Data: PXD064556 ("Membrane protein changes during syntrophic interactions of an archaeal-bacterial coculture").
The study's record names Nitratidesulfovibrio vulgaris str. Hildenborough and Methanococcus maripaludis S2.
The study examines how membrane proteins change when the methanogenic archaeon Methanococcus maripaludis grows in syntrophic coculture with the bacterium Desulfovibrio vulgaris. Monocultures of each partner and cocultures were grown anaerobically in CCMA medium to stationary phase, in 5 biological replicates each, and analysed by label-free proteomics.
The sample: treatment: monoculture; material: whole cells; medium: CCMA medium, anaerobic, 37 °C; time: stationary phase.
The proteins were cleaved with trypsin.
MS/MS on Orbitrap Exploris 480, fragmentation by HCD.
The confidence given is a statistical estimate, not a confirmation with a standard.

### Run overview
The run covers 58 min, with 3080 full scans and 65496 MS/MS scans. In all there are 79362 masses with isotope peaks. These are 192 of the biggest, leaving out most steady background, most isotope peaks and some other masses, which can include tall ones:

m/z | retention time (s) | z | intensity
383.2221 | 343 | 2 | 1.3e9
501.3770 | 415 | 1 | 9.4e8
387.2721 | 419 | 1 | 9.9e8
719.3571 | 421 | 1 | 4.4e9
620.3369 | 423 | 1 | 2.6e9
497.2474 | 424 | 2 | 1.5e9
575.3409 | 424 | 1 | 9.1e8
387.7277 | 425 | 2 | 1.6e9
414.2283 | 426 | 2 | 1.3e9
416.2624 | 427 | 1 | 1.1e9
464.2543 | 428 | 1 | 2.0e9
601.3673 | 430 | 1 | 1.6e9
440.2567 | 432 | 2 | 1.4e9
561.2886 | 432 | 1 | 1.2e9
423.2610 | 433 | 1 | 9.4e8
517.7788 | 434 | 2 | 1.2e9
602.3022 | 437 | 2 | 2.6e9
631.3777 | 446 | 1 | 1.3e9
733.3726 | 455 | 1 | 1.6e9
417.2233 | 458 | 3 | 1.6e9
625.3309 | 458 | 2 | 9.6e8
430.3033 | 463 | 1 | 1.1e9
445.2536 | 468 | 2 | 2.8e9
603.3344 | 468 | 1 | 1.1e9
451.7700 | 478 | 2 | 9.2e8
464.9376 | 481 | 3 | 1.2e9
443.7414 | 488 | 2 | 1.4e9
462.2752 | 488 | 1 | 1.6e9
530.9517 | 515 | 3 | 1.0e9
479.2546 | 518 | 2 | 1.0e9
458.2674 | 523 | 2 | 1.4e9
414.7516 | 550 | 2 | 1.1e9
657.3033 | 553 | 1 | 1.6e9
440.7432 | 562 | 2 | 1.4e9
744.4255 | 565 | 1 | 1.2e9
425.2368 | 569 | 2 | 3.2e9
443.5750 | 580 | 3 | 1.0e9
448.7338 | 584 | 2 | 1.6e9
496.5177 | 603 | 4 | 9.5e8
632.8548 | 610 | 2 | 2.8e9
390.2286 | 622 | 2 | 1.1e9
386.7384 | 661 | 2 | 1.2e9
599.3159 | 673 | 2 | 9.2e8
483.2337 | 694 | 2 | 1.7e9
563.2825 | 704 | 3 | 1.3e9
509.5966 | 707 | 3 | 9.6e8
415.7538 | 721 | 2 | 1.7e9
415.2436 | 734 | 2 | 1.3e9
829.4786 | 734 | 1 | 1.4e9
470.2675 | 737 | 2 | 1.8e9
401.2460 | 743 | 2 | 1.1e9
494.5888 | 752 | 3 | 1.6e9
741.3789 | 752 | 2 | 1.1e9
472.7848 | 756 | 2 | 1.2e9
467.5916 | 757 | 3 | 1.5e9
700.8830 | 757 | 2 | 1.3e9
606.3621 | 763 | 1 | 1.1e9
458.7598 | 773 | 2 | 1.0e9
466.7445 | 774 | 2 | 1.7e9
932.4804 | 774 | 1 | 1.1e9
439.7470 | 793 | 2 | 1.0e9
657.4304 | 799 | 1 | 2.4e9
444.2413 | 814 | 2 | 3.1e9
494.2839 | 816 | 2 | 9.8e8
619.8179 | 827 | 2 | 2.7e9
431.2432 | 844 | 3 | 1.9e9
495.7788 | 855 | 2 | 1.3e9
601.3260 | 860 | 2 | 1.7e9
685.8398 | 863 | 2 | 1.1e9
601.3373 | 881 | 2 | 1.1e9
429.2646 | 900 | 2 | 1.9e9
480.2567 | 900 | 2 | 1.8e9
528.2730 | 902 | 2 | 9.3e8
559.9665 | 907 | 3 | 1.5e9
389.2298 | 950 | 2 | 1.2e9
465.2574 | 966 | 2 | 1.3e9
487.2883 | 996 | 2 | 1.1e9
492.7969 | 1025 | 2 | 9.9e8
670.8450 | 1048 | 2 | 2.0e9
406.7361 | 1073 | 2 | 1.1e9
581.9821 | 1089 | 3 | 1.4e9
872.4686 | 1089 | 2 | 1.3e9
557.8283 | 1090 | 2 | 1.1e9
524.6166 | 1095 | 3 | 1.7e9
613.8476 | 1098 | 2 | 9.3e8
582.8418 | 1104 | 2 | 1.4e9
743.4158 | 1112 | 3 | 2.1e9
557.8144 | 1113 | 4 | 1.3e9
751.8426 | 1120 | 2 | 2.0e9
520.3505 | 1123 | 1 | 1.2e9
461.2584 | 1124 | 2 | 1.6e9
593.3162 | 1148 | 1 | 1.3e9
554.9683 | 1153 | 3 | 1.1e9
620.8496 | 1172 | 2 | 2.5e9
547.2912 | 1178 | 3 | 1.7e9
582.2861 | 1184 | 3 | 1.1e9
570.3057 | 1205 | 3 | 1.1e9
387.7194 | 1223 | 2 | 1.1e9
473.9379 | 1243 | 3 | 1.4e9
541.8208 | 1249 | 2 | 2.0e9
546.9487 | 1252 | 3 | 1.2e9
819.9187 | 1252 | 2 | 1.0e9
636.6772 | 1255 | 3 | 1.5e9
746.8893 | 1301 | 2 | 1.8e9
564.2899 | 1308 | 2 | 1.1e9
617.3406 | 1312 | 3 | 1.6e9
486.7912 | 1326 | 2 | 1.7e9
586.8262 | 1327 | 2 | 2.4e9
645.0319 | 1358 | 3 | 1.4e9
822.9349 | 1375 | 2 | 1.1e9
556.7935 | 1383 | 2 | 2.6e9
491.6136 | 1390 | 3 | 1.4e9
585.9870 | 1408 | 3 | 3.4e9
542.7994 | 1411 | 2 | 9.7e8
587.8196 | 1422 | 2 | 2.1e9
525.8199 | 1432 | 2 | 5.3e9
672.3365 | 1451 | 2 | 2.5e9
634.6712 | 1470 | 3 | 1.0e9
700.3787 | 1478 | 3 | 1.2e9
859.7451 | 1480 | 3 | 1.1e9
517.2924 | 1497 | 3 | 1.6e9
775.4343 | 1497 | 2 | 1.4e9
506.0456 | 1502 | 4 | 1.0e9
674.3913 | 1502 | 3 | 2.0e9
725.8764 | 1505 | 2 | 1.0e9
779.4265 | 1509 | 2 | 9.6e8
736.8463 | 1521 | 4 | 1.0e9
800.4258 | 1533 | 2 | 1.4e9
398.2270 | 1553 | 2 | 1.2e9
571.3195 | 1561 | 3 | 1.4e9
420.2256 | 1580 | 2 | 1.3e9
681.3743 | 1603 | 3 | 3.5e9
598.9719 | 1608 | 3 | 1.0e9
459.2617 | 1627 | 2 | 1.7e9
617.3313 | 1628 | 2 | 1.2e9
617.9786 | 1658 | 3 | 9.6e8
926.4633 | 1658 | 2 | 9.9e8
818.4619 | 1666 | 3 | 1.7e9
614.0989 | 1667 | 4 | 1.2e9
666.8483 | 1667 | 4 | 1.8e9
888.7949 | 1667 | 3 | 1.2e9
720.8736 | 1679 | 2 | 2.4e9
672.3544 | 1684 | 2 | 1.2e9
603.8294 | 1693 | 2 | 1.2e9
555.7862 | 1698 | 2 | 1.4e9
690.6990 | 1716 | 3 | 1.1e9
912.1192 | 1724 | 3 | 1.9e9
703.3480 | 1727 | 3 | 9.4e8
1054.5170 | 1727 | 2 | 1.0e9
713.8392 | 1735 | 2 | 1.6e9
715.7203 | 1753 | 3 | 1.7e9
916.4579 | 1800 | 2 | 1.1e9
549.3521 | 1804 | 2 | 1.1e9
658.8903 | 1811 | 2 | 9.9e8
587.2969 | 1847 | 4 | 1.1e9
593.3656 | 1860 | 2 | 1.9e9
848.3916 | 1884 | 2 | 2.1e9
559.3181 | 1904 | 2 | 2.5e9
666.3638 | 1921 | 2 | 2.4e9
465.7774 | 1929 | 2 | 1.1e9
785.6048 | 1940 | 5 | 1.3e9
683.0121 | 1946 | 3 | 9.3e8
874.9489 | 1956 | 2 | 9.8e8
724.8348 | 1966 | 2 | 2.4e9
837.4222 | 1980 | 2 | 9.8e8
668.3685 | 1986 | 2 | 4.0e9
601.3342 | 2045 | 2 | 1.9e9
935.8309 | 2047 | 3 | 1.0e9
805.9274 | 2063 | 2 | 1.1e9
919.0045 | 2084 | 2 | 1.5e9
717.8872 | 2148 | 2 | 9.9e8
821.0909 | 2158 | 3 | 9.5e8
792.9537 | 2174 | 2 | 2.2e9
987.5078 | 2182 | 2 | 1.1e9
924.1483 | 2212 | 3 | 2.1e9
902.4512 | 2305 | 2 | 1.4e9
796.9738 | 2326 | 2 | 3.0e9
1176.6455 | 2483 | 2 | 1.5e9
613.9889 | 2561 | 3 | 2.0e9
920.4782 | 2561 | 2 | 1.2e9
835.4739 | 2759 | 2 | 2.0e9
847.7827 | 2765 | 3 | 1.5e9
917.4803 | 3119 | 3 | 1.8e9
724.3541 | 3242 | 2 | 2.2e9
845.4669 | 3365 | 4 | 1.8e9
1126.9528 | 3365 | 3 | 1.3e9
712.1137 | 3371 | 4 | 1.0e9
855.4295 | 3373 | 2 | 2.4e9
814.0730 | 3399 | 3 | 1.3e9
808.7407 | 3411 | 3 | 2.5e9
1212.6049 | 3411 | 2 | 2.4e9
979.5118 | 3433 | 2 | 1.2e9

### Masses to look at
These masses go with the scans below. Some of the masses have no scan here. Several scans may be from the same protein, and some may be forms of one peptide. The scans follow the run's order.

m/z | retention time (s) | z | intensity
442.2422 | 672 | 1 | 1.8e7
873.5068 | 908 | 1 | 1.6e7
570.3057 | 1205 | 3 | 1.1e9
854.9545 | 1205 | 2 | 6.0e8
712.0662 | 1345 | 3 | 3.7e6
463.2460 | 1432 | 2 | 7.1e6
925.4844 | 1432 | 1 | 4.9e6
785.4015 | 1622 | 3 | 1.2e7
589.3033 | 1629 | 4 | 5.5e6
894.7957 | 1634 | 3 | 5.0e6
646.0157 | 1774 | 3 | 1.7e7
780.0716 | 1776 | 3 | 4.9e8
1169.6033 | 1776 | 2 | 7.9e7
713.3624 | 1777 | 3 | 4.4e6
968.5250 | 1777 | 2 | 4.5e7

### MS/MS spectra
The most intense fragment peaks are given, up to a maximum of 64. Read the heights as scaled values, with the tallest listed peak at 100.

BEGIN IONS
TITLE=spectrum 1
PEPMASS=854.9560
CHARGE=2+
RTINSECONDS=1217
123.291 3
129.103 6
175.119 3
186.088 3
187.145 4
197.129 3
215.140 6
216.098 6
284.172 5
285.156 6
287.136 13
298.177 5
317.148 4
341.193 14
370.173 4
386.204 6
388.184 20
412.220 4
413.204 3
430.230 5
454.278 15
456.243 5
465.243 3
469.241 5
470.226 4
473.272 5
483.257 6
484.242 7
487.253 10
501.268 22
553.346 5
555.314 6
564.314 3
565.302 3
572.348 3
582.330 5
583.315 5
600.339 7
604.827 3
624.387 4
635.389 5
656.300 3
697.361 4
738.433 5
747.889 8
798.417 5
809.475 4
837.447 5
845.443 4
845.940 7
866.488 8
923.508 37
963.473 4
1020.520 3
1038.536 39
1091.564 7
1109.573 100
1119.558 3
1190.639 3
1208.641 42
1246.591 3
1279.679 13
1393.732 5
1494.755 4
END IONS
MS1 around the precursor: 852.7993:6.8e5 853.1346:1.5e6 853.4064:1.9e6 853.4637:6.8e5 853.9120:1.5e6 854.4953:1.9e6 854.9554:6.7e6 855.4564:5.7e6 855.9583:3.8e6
Match: ITTNAVADGGANAVLGHK (confidence 99%)
From: 2-amino-3,7-dideoxy-D-threo-hept-6-ulosonate synthase (aroA', Q6LZE3)
Fragment assignments:
ion	m/z
y1-H2O	129.10
internal NA	186.09
a2	187.15
b2-H2O	197.13
b2	215.14
internal TN	216.10
y2	284.17
internal NAV	285.16
internal TNA	287.14
b3-H2O	298.18
internal TTN	317.15
y3	341.19
internal TNAV	386.20
internal TTNA	388.18
b4-H2O	412.22
b4-NH3	413.20
b4	430.23
y4	454.28
a5	473.27
b5-H2O	483.26
b5-NH3	484.24
b5	501.27
y5	553.35
b6-H2O	582.33
b6-NH3	583.32
b6	600.34
y13^2	604.83
y6	624.39
y15^2	697.36
y7	738.43
y16^2	747.89
y17^2	798.42
y9	866.49
y10	923.51
y11-H2O	1020.52
y11	1038.54
y12-H2O	1091.56
y12	1109.57
y13-H2O	1190.64
y13	1208.64
y14	1279.68
y15	1393.73
y16	1494.76

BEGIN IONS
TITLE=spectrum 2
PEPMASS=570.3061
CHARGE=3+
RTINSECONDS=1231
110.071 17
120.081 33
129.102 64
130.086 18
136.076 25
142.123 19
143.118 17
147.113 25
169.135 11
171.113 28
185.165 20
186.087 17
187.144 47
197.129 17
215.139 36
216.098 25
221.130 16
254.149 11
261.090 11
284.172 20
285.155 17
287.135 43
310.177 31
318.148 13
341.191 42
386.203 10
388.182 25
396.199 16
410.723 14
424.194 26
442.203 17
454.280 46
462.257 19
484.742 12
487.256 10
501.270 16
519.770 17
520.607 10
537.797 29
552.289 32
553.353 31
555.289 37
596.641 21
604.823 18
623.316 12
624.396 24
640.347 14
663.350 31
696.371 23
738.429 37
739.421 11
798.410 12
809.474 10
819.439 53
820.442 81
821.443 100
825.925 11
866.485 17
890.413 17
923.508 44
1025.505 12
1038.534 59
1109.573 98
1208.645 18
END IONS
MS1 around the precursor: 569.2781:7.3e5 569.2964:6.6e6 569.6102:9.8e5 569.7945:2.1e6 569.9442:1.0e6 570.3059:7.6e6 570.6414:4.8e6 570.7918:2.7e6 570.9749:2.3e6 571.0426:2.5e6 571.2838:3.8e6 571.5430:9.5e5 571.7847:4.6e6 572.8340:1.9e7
Same neutral mass as scan 1, at another charge and at about the same time. Shared peaks include that scan's y7, y9, y10, y11, y12, y13, y13^2 and y17^2.
Match: ITTNAVADGGANAVLGHK (confidence 99%)
From: 2-amino-3,7-dideoxy-D-threo-hept-6-ulosonate synthase (aroA', Q6LZE3)
Fragment assignments:
ion	m/z
imm H	110.07
y1-H2O	129.10
y1-NH3	130.09
internal AV-CO	143.12
y1	147.11
internal AV	171.11
internal NA	186.09
a2	187.14
b2-H2O	197.13
b2	215.14
internal TN	216.10
y2	284.17
internal NAV	285.16
internal TNA	287.14
y3	341.19
internal TNAV	386.20
internal TTNA	388.18
y4	454.28
y10^2	462.26
b5	501.27
y11^2	519.77
y12^2	555.29
y13^2	604.82
y14^2	640.35
y7	738.43
y17^2	798.41
y9	866.49
y10	923.51
y11	1038.53
y12	1109.57
y13	1208.65

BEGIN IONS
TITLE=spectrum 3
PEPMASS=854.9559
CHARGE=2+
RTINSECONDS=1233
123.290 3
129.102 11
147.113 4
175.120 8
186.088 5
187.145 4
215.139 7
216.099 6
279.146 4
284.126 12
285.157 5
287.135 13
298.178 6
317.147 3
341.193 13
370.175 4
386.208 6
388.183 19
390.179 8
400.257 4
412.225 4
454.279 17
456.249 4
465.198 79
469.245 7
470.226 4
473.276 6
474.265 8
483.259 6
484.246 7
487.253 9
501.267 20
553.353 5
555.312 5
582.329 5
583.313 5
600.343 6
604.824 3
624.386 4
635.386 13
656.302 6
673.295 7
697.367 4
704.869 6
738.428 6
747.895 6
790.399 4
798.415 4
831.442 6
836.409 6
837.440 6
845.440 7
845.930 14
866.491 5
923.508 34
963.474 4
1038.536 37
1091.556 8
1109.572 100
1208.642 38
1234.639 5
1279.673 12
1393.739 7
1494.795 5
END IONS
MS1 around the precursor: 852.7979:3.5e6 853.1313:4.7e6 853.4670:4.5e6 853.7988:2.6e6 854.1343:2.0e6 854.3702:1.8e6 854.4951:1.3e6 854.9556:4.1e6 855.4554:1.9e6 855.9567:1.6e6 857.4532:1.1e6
Same precursor as scan 1 and at about the same time. Recurring here: that scan's y12, y13, y13^2, y14, y15, y15^2, y16^2 and y17^2.
Match: ITTNAVADGGANAVLGHK (confidence 99%)
From: 2-amino-3,7-dideoxy-D-threo-hept-6-ulosonate synthase (aroA', Q6LZE3)
Fragment assignments:
ion	m/z
y1-H2O	129.10
y1	147.11
internal NA	186.09
a2	187.15
b2	215.14
internal TN	216.10
internal NAV	285.16
internal TNA	287.14
b3-H2O	298.18
internal TTN	317.15
y3	341.19
internal TNAV	386.21
internal TTNA	388.18
b4-H2O	412.23
y4	454.28
a5	473.28
b5-H2O	483.26
b5-NH3	484.25
b5	501.27
y5	553.35
b6-H2O	582.33
b6-NH3	583.31
b6	600.34
y13^2	604.82
y6	624.39
y15^2	697.37
y7	738.43
y16^2	747.90
y17^2	798.42
y9	866.49
y10	923.51
y11	1038.54
y12-H2O	1091.56
y12	1109.57
y13	1208.64
y14	1279.67
y15	1393.74

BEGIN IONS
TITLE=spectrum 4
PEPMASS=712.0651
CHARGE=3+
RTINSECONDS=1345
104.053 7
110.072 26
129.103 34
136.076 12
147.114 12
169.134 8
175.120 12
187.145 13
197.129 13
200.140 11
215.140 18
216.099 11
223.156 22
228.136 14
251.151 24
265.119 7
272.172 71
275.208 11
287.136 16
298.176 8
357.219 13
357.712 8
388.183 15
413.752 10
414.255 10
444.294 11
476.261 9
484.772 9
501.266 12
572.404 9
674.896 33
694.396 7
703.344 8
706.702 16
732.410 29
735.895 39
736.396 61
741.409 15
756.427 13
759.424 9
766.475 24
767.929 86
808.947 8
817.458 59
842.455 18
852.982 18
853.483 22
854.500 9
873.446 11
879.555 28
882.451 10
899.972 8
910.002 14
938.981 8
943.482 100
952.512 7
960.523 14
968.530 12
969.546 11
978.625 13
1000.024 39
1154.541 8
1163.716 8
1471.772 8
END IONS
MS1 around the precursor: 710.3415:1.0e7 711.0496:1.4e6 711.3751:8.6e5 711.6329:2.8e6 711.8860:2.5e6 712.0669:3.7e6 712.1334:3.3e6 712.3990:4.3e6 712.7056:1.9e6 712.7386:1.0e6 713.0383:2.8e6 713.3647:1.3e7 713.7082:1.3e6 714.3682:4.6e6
Relative to scan 1, the neutral mass is about 425.28 Da heavier. Shared peaks include that scan's b2 and b5. Moved by the same mass, divided by the ion's charge: scan 1's y3 to 766.48 (y7 here), y4 to 879.56 (y8 here), y5 to 978.63 (y9 here), y13^2 to 817.46 (y17^2 here), y15^2 to 910.00 (y19^2 here).
Match: ITTNAVADGGANAVLGHKGLVR (confidence 99%)
From: 2-amino-3,7-dideoxy-D-threo-hept-6-ulosonate synthase (aroA', Q6LZE3)
Fragment assignments:
ion	m/z
imm H	110.07
y1	175.12
a2	187.15
b2-H2O	197.13
b2	215.14
internal TNA	287.14
b3-H2O	298.18
internal TTNA	388.18
y4	444.29
b5	501.27
y14^2	674.90
y15^2	732.41
y7	766.48
y16^2	767.93
y17-NH3^2	808.95
y17^2	817.46
y18^2	852.98
y18^2 isotope	853.48
y8	879.56
y19^2	910.00
y20^2	960.52
y9	978.63

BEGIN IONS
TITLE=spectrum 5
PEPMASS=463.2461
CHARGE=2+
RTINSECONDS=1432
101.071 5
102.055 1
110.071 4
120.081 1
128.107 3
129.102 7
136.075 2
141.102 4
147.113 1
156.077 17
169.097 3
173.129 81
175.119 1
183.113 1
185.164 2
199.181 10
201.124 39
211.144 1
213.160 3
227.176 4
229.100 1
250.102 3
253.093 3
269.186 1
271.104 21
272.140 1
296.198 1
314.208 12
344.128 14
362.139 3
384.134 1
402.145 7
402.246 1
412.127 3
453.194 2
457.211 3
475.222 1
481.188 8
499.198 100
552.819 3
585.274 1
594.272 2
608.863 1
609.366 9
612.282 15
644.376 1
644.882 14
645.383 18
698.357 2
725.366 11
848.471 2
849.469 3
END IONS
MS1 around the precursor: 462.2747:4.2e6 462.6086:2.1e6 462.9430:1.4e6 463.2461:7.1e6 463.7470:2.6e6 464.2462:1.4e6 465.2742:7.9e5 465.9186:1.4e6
Match: TVIIPMDH (confidence 99%)
From: 2-amino-3,7-dideoxy-D-threo-hept-6-ulosonate synthase (aroA', Q6LZE3)
Fragment assignments:
ion	m/z
imm H	110.07
y1	156.08
a2	173.13
b2-H2O	183.11
internal VI-CO	185.16
internal II-CO	199.18
b2	201.12
internal IP	211.14
internal VI	213.16
internal II	227.18
internal PM	229.10
y4^2	250.10
y2-H2O	253.09
y2	271.10
b3-H2O	296.20
b3	314.21
internal PMD	344.13
y3-H2O	384.13
y3	402.15
internal IPMD	457.21
y4-H2O	481.19
y4	499.20
y5-H2O	594.27
y5	612.28
y6	725.37

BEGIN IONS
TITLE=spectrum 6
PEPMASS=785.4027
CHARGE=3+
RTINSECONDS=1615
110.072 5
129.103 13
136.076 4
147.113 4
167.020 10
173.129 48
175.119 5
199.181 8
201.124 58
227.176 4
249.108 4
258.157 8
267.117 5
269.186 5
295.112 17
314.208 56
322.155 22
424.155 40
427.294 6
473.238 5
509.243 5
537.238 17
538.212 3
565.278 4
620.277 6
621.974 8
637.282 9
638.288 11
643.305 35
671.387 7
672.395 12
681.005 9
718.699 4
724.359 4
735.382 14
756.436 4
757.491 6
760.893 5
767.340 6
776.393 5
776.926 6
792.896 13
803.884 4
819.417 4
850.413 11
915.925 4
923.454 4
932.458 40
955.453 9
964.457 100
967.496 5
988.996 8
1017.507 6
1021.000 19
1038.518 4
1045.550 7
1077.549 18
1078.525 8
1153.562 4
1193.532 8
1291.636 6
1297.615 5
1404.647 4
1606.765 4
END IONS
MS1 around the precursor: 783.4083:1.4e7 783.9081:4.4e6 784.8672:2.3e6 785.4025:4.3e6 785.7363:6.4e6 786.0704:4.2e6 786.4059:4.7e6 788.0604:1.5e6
Match: TVIIPMDHGVSSGPLDGIKDM[Oxidation]R (confidence 50%); alternatively TVIIPMDHGVSSGPLDGLKDM[Oxidation]R (confidence 50%)
Mass alone cannot separate the I and L versions.
From: 2-amino-3,7-dideoxy-D-threo-hept-6-ulosonate synthase (aroA', Q6LZE3)
Fragment assignments for the first candidate:
ion	m/z
imm H	110.07
a2	173.13
y1	175.12
internal II-CO	199.18
b2	201.12
internal II	227.18
y2-CH4SO	258.16
b3	314.21
y2	322.16
b4	427.29
internal PMDHG	538.21
y4	565.28
internal PMDHGV	637.28
y6-CH4SO	671.39
y19^3	681.01
y20^3	718.70
y14^2	724.36
y6	735.38
y15-CH4SO^2	760.89
y15^2	792.90
y7	850.41
y17^2	915.93
y18-CH4SO^2	932.46
y18-H2O^2	955.45
y18^2	964.46
y19-CH4SO^2	989.00
y19^2	1021.00
b10-H2O	1045.55
y20^2	1077.55
y12	1291.64

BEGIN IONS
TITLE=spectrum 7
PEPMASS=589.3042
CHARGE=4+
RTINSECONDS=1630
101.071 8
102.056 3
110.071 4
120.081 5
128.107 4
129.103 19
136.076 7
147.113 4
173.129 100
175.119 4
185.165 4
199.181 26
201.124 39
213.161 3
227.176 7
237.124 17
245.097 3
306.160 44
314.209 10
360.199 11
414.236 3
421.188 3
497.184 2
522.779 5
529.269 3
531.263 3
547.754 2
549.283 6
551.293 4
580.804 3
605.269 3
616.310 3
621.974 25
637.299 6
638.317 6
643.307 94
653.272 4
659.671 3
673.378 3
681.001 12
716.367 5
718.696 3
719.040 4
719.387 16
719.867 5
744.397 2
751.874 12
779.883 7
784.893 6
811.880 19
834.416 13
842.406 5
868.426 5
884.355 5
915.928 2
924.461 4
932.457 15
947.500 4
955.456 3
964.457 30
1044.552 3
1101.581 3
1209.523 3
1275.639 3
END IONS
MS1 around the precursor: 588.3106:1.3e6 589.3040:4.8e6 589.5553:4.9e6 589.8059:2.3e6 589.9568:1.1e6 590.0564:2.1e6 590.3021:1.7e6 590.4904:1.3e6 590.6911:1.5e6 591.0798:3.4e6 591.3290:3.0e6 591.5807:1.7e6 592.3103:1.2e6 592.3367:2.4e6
Match: TVIIPM[Oxidation]DHGVSSGPLDGIKDMR (confidence 50%); alternatively TVIIPM[Oxidation]DHGVSSGPLDGLKDMR (confidence 50%)
Mass alone cannot separate the I and L versions.
From: 2-amino-3,7-dideoxy-D-threo-hept-6-ulosonate synthase (aroA', Q6LZE3)
Fragment assignments for the first candidate:
ion	m/z
imm H	110.07
a2	173.13
y1	175.12
internal VI-CO	185.17
internal II-CO	199.18
b2	201.12
internal VI	213.16
internal II	227.18
internal PM[Oxidation]	245.10
y2	306.16
b3	314.21
y6^2	360.20
internal DGIK	414.24
y3	421.19
internal PM[Oxidation]DH	497.18
y9^2	522.78
y4	549.28
y10^2	551.29
y12^2	638.32
y18^3	643.31
internal PM[Oxidation]DHGV	653.27
y19^3	681.00
y14^2	716.37
y20^3	718.70
y6	719.39
y15^2	784.89
y7	834.42
y16^2	842.41
y17^2	915.93
y18-CH4SO^2	932.46
y8	947.50
y18-H2O^2	955.46
y18^2	964.46
y9	1044.55
y10	1101.58
y12	1275.64

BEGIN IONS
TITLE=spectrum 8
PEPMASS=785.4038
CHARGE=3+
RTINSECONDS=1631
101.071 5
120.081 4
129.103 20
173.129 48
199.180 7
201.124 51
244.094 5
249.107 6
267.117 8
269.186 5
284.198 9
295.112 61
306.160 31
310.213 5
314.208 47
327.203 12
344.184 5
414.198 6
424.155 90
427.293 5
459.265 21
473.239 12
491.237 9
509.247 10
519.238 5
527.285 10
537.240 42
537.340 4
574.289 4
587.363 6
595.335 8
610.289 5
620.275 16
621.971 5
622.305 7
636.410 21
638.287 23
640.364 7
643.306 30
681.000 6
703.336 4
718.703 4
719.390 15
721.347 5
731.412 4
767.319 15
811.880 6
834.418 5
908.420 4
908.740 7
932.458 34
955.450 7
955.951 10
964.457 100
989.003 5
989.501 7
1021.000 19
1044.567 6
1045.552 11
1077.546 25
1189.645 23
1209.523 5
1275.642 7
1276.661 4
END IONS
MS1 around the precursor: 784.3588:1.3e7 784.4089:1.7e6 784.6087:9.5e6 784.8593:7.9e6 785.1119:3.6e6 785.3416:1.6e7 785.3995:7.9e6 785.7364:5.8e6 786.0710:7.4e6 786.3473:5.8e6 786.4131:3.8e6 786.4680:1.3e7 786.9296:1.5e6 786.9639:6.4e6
Match: TVIIPM[Oxidation]DHGVSSGPLDGIKDMR (confidence 45%); alternatively TVIIPM[Oxidation]DHGVSSGPLDGLKDMR (confidence 45%)
Mass alone cannot separate the I and L versions.
From: 2-amino-3,7-dideoxy-D-threo-hept-6-ulosonate synthase (aroA', Q6LZE3)
Fragment assignments for the first candidate:
ion	m/z
a2	173.13
b2	201.12
y2	306.16
b3	314.21
b4	427.29
y19^3	681.00
y6	719.39
y7	834.42
y18-CH4SO^2	932.46
y18-H2O^2	955.45
y18-NH3^2	955.95
y18^2	964.46
y19-CH4SO^2	989.00
y19-CH4SO^2 isotope	989.50
y19^2	1021.00
y20^2	1077.55
y12	1275.64

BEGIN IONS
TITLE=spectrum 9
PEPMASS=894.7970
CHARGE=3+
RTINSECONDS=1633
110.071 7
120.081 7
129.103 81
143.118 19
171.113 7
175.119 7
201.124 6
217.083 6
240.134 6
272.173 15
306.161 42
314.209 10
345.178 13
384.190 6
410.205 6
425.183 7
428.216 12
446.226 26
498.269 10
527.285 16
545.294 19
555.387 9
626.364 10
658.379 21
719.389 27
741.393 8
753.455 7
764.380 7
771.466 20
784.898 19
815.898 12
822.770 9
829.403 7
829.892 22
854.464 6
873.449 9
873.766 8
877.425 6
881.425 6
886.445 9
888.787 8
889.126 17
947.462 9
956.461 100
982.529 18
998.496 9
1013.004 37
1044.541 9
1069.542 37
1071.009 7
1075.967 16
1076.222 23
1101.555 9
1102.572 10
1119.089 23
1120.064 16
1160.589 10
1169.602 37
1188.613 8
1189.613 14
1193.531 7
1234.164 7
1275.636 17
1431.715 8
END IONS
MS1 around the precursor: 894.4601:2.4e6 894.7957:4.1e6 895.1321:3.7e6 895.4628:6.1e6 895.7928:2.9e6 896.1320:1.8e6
Match: SEKTVIIPMDHGVSSGPLDGIKDMR (confidence 50%); alternatively SEKTVIIPMDHGVSSGPLDGLKDMR (confidence 50%)
Mass alone cannot separate the I and L versions.
From: 2-amino-3,7-dideoxy-D-threo-hept-6-ulosonate synthase (aroA', Q6LZE3)
Fragment assignments for the first candidate:
ion	m/z
imm H	110.07
internal GI-CO	143.12
internal GI	171.11
y1	175.12
internal TV	201.12
b2	217.08
y2	306.16
internal TVI	314.21
b3	345.18
b4-H2O	428.22
b4	446.23
b5-H2O	527.29
b5	545.29
b6	658.38
y6	719.39
b7-H2O	753.46
b7	771.47
y15^2	784.90
y23^3	822.77
parent-H2O^3	888.79
parent-NH3^3	889.13
y18-H2O^2	947.46
y18^2	956.46
b9-NH3	982.53
y19^2	1013.00
y20^2	1069.54
y21^2	1119.09
y22-H2O^2	1160.59
y22^2	1169.60
y11	1188.61
y12	1275.64

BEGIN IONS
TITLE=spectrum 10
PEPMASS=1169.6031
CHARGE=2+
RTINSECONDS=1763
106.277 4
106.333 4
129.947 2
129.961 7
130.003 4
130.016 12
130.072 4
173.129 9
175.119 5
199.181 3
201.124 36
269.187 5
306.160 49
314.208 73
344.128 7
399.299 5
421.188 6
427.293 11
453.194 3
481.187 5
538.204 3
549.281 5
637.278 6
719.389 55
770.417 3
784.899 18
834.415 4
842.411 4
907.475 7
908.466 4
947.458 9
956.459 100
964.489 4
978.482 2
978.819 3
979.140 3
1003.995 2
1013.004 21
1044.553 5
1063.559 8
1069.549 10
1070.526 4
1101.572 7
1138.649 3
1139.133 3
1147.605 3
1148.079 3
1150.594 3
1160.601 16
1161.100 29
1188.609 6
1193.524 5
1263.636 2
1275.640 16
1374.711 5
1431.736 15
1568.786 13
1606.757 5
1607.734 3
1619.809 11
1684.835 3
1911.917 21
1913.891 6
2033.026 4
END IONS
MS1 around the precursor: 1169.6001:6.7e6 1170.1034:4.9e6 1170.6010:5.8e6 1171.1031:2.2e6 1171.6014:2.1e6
Match: TVIIPMDHGVSSGPLDGIKDMR (confidence 50%); alternatively TVIIPMDHGVSSGPLDGLKDMR (confidence 50%)
Mass alone cannot separate the I and L versions.
From: 2-amino-3,7-dideoxy-D-threo-hept-6-ulosonate synthase (aroA', Q6LZE3)
Fragment assignments for the first candidate:
ion	m/z
a2	173.13
y1	175.12
b2	201.12
y2	306.16
b3	314.21
internal PMD	344.13
a4	399.30
y3	421.19
b4	427.29
internal PMDH	481.19
y4	549.28
internal PMDHGV	637.28
y6	719.39
b7	770.42
y15^2	784.90
y7	834.42
y16^2	842.41
b8	907.48
y18-H2O^2	947.46
y18^2	956.46
b9	964.49
y19-H2O^2	1004.00
y19^2	1013.00
y9	1044.55
b10	1063.56
y20^2	1069.55
y10	1101.57
b11	1150.59
parent-H2O^2	1160.60
parent-NH3^2	1161.10
y11	1188.61
y12	1275.64
y13	1374.71
y14	1431.74
y15	1568.79
b16	1619.81
y18	1911.92
b20	2033.03

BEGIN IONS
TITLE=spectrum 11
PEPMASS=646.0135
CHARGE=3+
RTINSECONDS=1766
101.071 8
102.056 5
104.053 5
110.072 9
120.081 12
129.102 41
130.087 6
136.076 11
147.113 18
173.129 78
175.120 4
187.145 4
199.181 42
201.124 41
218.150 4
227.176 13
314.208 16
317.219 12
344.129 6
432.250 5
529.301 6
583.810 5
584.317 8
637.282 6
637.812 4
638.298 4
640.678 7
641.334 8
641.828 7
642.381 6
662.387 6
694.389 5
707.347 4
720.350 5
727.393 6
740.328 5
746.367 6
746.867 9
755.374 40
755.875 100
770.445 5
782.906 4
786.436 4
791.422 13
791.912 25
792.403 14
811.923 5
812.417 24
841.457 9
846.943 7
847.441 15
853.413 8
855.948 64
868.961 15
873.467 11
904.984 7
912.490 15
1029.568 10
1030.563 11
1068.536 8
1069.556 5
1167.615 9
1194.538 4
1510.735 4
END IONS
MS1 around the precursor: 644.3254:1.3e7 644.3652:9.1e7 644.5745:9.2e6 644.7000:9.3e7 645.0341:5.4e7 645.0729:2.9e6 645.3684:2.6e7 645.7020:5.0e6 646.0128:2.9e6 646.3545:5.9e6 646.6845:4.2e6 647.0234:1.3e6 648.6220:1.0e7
Match: TVIIPMDHGVSSGPLDGIK (confidence 50%); alternatively TVIIPMDHGVSSGPLDGLK (confidence 50%)
Mass alone cannot separate the I and L versions.
From: 2-amino-3,7-dideoxy-D-threo-hept-6-ulosonate synthase (aroA', Q6LZE3)
Fragment assignments for the first candidate:
ion	m/z
imm M	104.05
imm H	110.07
y1-H2O	129.10
y1-NH3	130.09
y1	147.11
a2	173.13
b2	201.12
b3	314.21
y3	317.22
internal PMD	344.13
y4	432.25
y12^2	583.81
y12^2 isotope	584.32
internal PMDHGV	637.28
y13^2	641.33
y6	642.38
y15-H2O^2	746.37
y15-NH3^2	746.87
y15^2	755.37
y8	786.44
y16^2	811.92
y9	873.47
y11	1029.57
y11 isotope	1030.56

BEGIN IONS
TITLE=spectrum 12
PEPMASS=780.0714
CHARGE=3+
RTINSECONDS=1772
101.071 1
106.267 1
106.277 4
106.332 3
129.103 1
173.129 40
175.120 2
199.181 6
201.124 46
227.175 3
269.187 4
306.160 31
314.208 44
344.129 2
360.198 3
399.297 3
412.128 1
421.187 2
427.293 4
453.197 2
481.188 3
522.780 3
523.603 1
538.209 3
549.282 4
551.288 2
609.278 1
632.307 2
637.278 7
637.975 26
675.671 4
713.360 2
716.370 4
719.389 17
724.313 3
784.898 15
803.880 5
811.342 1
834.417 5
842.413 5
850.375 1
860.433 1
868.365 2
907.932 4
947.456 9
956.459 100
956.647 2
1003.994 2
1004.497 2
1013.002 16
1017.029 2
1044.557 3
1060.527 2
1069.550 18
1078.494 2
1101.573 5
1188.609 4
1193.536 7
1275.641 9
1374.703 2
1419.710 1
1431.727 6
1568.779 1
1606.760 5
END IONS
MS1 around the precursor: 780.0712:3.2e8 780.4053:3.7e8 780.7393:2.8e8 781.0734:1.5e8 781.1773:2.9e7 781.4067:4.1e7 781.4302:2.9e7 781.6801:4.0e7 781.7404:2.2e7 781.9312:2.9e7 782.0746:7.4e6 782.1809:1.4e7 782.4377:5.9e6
Match: TVIIPMDHGVSSGPLDGIKDMR (confidence 50%); alternatively TVIIPMDHGVSSGPLDGLKDMR (confidence 50%)
Mass alone cannot separate the I and L versions.
From: 2-amino-3,7-dideoxy-D-threo-hept-6-ulosonate synthase (aroA', Q6LZE3)
Fragment assignments for the first candidate:
ion	m/z
a2	173.13
y1	175.12
internal II-CO	199.18
b2	201.12
internal II	227.18
y2	306.16
b3	314.21
internal PMD	344.13
y6^2	360.20
a4	399.30
y3	421.19
b4	427.29
internal PMDH	481.19
y9^2	522.78
internal PMDHG	538.21
y4	549.28
y10^2	551.29
internal PMDHGV	637.28
y19^3	675.67
y20^3	713.36
y14^2	716.37
y6	719.39
y15^2	784.90
y7	834.42
y16^2	842.41
y17^2	907.93
y18-H2O^2	947.46
y18^2	956.46
y19-H2O^2	1003.99
y19-NH3^2	1004.50
y19^2	1013.00
b20^2	1017.03
y9	1044.56
y20^2	1069.55
y10	1101.57
y11	1188.61
y12	1275.64
y13	1374.70
y14	1431.73
y15	1568.78

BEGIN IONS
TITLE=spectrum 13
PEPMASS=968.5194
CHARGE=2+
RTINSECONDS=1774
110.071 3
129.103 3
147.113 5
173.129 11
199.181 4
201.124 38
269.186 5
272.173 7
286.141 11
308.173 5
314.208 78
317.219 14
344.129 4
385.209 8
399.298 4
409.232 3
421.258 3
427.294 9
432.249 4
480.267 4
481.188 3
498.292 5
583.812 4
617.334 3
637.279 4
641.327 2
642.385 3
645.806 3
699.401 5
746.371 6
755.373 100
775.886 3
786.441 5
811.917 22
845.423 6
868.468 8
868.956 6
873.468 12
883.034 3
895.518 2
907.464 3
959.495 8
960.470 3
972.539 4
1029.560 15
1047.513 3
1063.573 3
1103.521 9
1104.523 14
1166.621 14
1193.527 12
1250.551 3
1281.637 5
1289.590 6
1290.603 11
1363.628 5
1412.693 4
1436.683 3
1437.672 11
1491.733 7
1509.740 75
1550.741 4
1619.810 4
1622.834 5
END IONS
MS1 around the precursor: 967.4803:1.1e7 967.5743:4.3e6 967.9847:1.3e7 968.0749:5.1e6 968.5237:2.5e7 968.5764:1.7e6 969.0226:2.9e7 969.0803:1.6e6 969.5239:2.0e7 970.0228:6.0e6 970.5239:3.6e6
Match: TVIIPMDHGVSSGPLDGIK (confidence 50%); alternatively TVIIPMDHGVSSGPLDGLK (confidence 50%)
Mass alone cannot separate the I and L versions.
From: 2-amino-3,7-dideoxy-D-threo-hept-6-ulosonate synthase (aroA', Q6LZE3)
Fragment assignments for the first candidate:
ion	m/z
imm H	110.07
y1-H2O	129.10
y1	147.11
a2	173.13
b2	201.12
internal LDG	286.14
b3	314.21
y3	317.22
internal PMD	344.13
a4	399.30
b4	427.29
y4	432.25
internal PMDH	481.19
y12^2	583.81
internal PMDHGV	637.28
y13^2	641.33
y6	642.39
y7	699.40
y15-H2O^2	746.37
y15^2	755.37
y8	786.44
y16^2	811.92
y17^2	868.47
y9	873.47
b8	907.46
y10	972.54
y11	1029.56
b10	1063.57
y12	1166.62
y13	1281.64
y14	1412.69
y15-H2O	1491.73
y15	1509.74
b16	1619.81
y16	1622.83

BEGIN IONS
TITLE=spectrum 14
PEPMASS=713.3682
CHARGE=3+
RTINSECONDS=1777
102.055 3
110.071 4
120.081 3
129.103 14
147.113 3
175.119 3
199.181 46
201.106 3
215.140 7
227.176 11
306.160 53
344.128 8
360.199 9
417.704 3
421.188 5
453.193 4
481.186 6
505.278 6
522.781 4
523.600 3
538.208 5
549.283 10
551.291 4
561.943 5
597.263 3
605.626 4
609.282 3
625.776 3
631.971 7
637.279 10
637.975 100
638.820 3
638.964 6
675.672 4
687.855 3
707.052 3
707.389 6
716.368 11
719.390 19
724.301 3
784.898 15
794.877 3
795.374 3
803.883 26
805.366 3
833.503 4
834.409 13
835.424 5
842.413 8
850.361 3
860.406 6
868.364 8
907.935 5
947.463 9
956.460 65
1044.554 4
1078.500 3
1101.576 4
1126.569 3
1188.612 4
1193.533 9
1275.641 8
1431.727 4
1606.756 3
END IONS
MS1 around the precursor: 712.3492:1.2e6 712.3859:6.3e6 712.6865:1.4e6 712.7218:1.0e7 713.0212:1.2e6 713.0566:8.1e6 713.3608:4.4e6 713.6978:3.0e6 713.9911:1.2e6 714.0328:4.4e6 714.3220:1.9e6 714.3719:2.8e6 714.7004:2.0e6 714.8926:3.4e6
Match: IIPMDHGVSSGPLDGIKDMR (confidence 50%); alternatively IIPMDHGVSSGPLDGLKDMR (confidence 50%)
Mass alone cannot separate the I and L versions.
From: 2-amino-3,7-dideoxy-D-threo-hept-6-ulosonate synthase (aroA', Q6LZE3)
Fragment assignments for the first candidate:
ion	m/z
imm H	110.07
y1	175.12
a2	199.18
b2	227.18
y2	306.16
internal PMD	344.13
y6^2	360.20
y3	421.19
internal PMDH	481.19
y9^2	522.78
internal PMDHG	538.21
y4	549.28
y10^2	551.29
y17^3	605.63
internal PMDHGV	637.28
y18^3	637.98
y19^3	675.67
y13^2	687.86
y14^2	716.37
y6	719.39
y15^2	784.90
y7	834.41
y16^2	842.41
y17^2	907.94
y18^2	956.46
y9	1044.55
y10	1101.58
y11	1188.61
y12	1275.64
y14	1431.73

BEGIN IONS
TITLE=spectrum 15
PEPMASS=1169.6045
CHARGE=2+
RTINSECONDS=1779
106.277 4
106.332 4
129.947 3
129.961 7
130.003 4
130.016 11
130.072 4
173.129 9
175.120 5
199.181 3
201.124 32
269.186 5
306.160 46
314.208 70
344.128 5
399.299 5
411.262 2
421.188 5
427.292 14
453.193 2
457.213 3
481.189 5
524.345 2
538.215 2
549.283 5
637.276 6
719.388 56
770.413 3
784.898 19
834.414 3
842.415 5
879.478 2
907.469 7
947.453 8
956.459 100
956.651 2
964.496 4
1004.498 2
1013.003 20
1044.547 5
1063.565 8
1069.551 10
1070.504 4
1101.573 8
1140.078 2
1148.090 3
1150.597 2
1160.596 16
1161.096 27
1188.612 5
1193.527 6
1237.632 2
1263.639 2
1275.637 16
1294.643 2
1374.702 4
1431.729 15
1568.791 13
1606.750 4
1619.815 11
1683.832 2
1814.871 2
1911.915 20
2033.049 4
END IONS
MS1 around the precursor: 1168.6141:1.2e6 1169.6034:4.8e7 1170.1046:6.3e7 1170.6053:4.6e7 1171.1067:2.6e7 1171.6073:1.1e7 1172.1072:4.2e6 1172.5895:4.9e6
Match: TVIIPMDHGVSSGPLDGIKDMR (confidence 50%); alternatively TVIIPMDHGVSSGPLDGLKDMR (confidence 50%)
Mass alone cannot separate the I and L versions.
From: 2-amino-3,7-dideoxy-D-threo-hept-6-ulosonate synthase (aroA', Q6LZE3)
Fragment assignments for the first candidate:
ion	m/z
a2	173.13
y1	175.12
b2	201.12
y2	306.16
b3	314.21
internal PMD	344.13
a4	399.30
y3	421.19
b4	427.29
internal IPMD	457.21
internal PMDH	481.19
b5	524.35
y4	549.28
internal PMDHGV	637.28
y6	719.39
b7	770.41
y15^2	784.90
y7	834.41
y16^2	842.42
a8	879.48
b8	907.47
y18-H2O^2	947.45
y18^2	956.46
b9	964.50
y19-NH3^2	1004.50
y19^2	1013.00
y9	1044.55
b10	1063.57
y20^2	1069.55
y10	1101.57
b11	1150.60
parent-H2O^2	1160.60
parent-NH3^2	1161.10
y11	1188.61
b12	1237.63
y12	1275.64
b13	1294.64
y13	1374.70
y14	1431.73
y15	1568.79
b16	1619.82
y16	1683.83
y17	1814.87
y18	1911.92
b20	2033.05

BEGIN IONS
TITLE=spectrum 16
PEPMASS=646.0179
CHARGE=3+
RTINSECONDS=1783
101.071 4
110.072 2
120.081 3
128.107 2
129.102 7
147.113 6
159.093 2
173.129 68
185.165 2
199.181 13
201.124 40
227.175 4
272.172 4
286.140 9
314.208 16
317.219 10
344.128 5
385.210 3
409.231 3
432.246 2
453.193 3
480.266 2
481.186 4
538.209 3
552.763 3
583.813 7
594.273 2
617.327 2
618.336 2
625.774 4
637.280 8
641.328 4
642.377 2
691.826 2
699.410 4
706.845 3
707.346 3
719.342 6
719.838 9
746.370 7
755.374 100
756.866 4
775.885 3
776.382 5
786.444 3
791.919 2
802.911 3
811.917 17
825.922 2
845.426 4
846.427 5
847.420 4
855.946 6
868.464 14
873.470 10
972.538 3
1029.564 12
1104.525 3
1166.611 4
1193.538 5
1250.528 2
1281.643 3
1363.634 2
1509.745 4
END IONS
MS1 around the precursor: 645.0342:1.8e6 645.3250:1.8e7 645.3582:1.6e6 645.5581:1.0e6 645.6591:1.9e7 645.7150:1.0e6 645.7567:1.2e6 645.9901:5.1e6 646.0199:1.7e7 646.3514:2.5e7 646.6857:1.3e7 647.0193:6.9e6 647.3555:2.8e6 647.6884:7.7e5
Match: TVIIPMDHGVSSGPLDGIK (confidence 50%); alternatively TVIIPMDHGVSSGPLDGLK (confidence 50%)
Mass alone cannot separate the I and L versions.
From: 2-amino-3,7-dideoxy-D-threo-hept-6-ulosonate synthase (aroA', Q6LZE3)
Fragment assignments for the first candidate:
ion	m/z
imm H	110.07
y1-H2O	129.10
y1	147.11
a2	173.13
internal II-CO	199.18
b2	201.12
internal II	227.18
b3	314.21
y3	317.22
internal PMD	344.13
y8-NH3^2	385.21
y4	432.25
internal PMDH	481.19
internal PMDHG	538.21
y12^2	583.81
internal PMDHGV	637.28
y13^2	641.33
y6	642.38
y7	699.41
y14^2	706.85
y14^2 isotope	707.35
y15-H2O^2	746.37
y15^2	755.37
y8	786.44
y16-H2O^2	802.91
y16^2	811.92
y17^2	868.46
y9	873.47
y10	972.54
y11	1029.56
y12	1166.61
y13	1281.64
y15	1509.75
Likely co-fragmented peptide: ADVVLFWGSNPMHAHPR (3+), giving y2 272.17, b3 286.14, y3 409.23, y4 480.27, y5 617.33, y7 845.43

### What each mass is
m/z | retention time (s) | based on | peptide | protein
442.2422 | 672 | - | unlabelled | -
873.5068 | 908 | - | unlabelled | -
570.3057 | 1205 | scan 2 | ITTNAVADGGANAVLGHK | aroA'
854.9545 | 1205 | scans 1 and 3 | ITTNAVADGGANAVLGHK | aroA'
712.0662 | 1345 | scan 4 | ITTNAVADGGANAVLGHKGLVR | aroA'
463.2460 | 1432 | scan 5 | TVIIPMDH | aroA'
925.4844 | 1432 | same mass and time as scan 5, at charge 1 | TVIIPMDH | aroA'
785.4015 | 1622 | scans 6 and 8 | TVIIPMDHGVSSGPLDGIKDM[Oxidation]R (I or L uncertain) | aroA'
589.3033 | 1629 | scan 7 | TVIIPM[Oxidation]DHGVSSGPLDGIKDMR (I or L uncertain) | aroA'
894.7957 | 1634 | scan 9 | SEKTVIIPMDHGVSSGPLDGIKDMR (I or L uncertain) | aroA'
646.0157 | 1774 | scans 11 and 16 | TVIIPMDHGVSSGPLDGIK (I or L uncertain) | aroA'
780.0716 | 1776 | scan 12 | TVIIPMDHGVSSGPLDGIKDMR (I or L uncertain) | aroA'
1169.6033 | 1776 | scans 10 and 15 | TVIIPMDHGVSSGPLDGIKDMR (I or L uncertain) | aroA'
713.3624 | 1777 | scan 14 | IIPMDHGVSSGPLDGIKDMR (I or L uncertain) | aroA'
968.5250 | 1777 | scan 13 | TVIIPMDHGVSSGPLDGIK (I or L uncertain) | aroA'

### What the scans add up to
- Scans 1, 2, 3, 4, 5, 6, 7, 8, 9, 10, 11, 12, 13, 14, 15 and 16: 7 peptides of 2-amino-3,7-dideoxy-D-threo-hept-6-ulosonate synthase (aroA', Q6LZE3). These scans cover residues 24-70 of its 272 residues.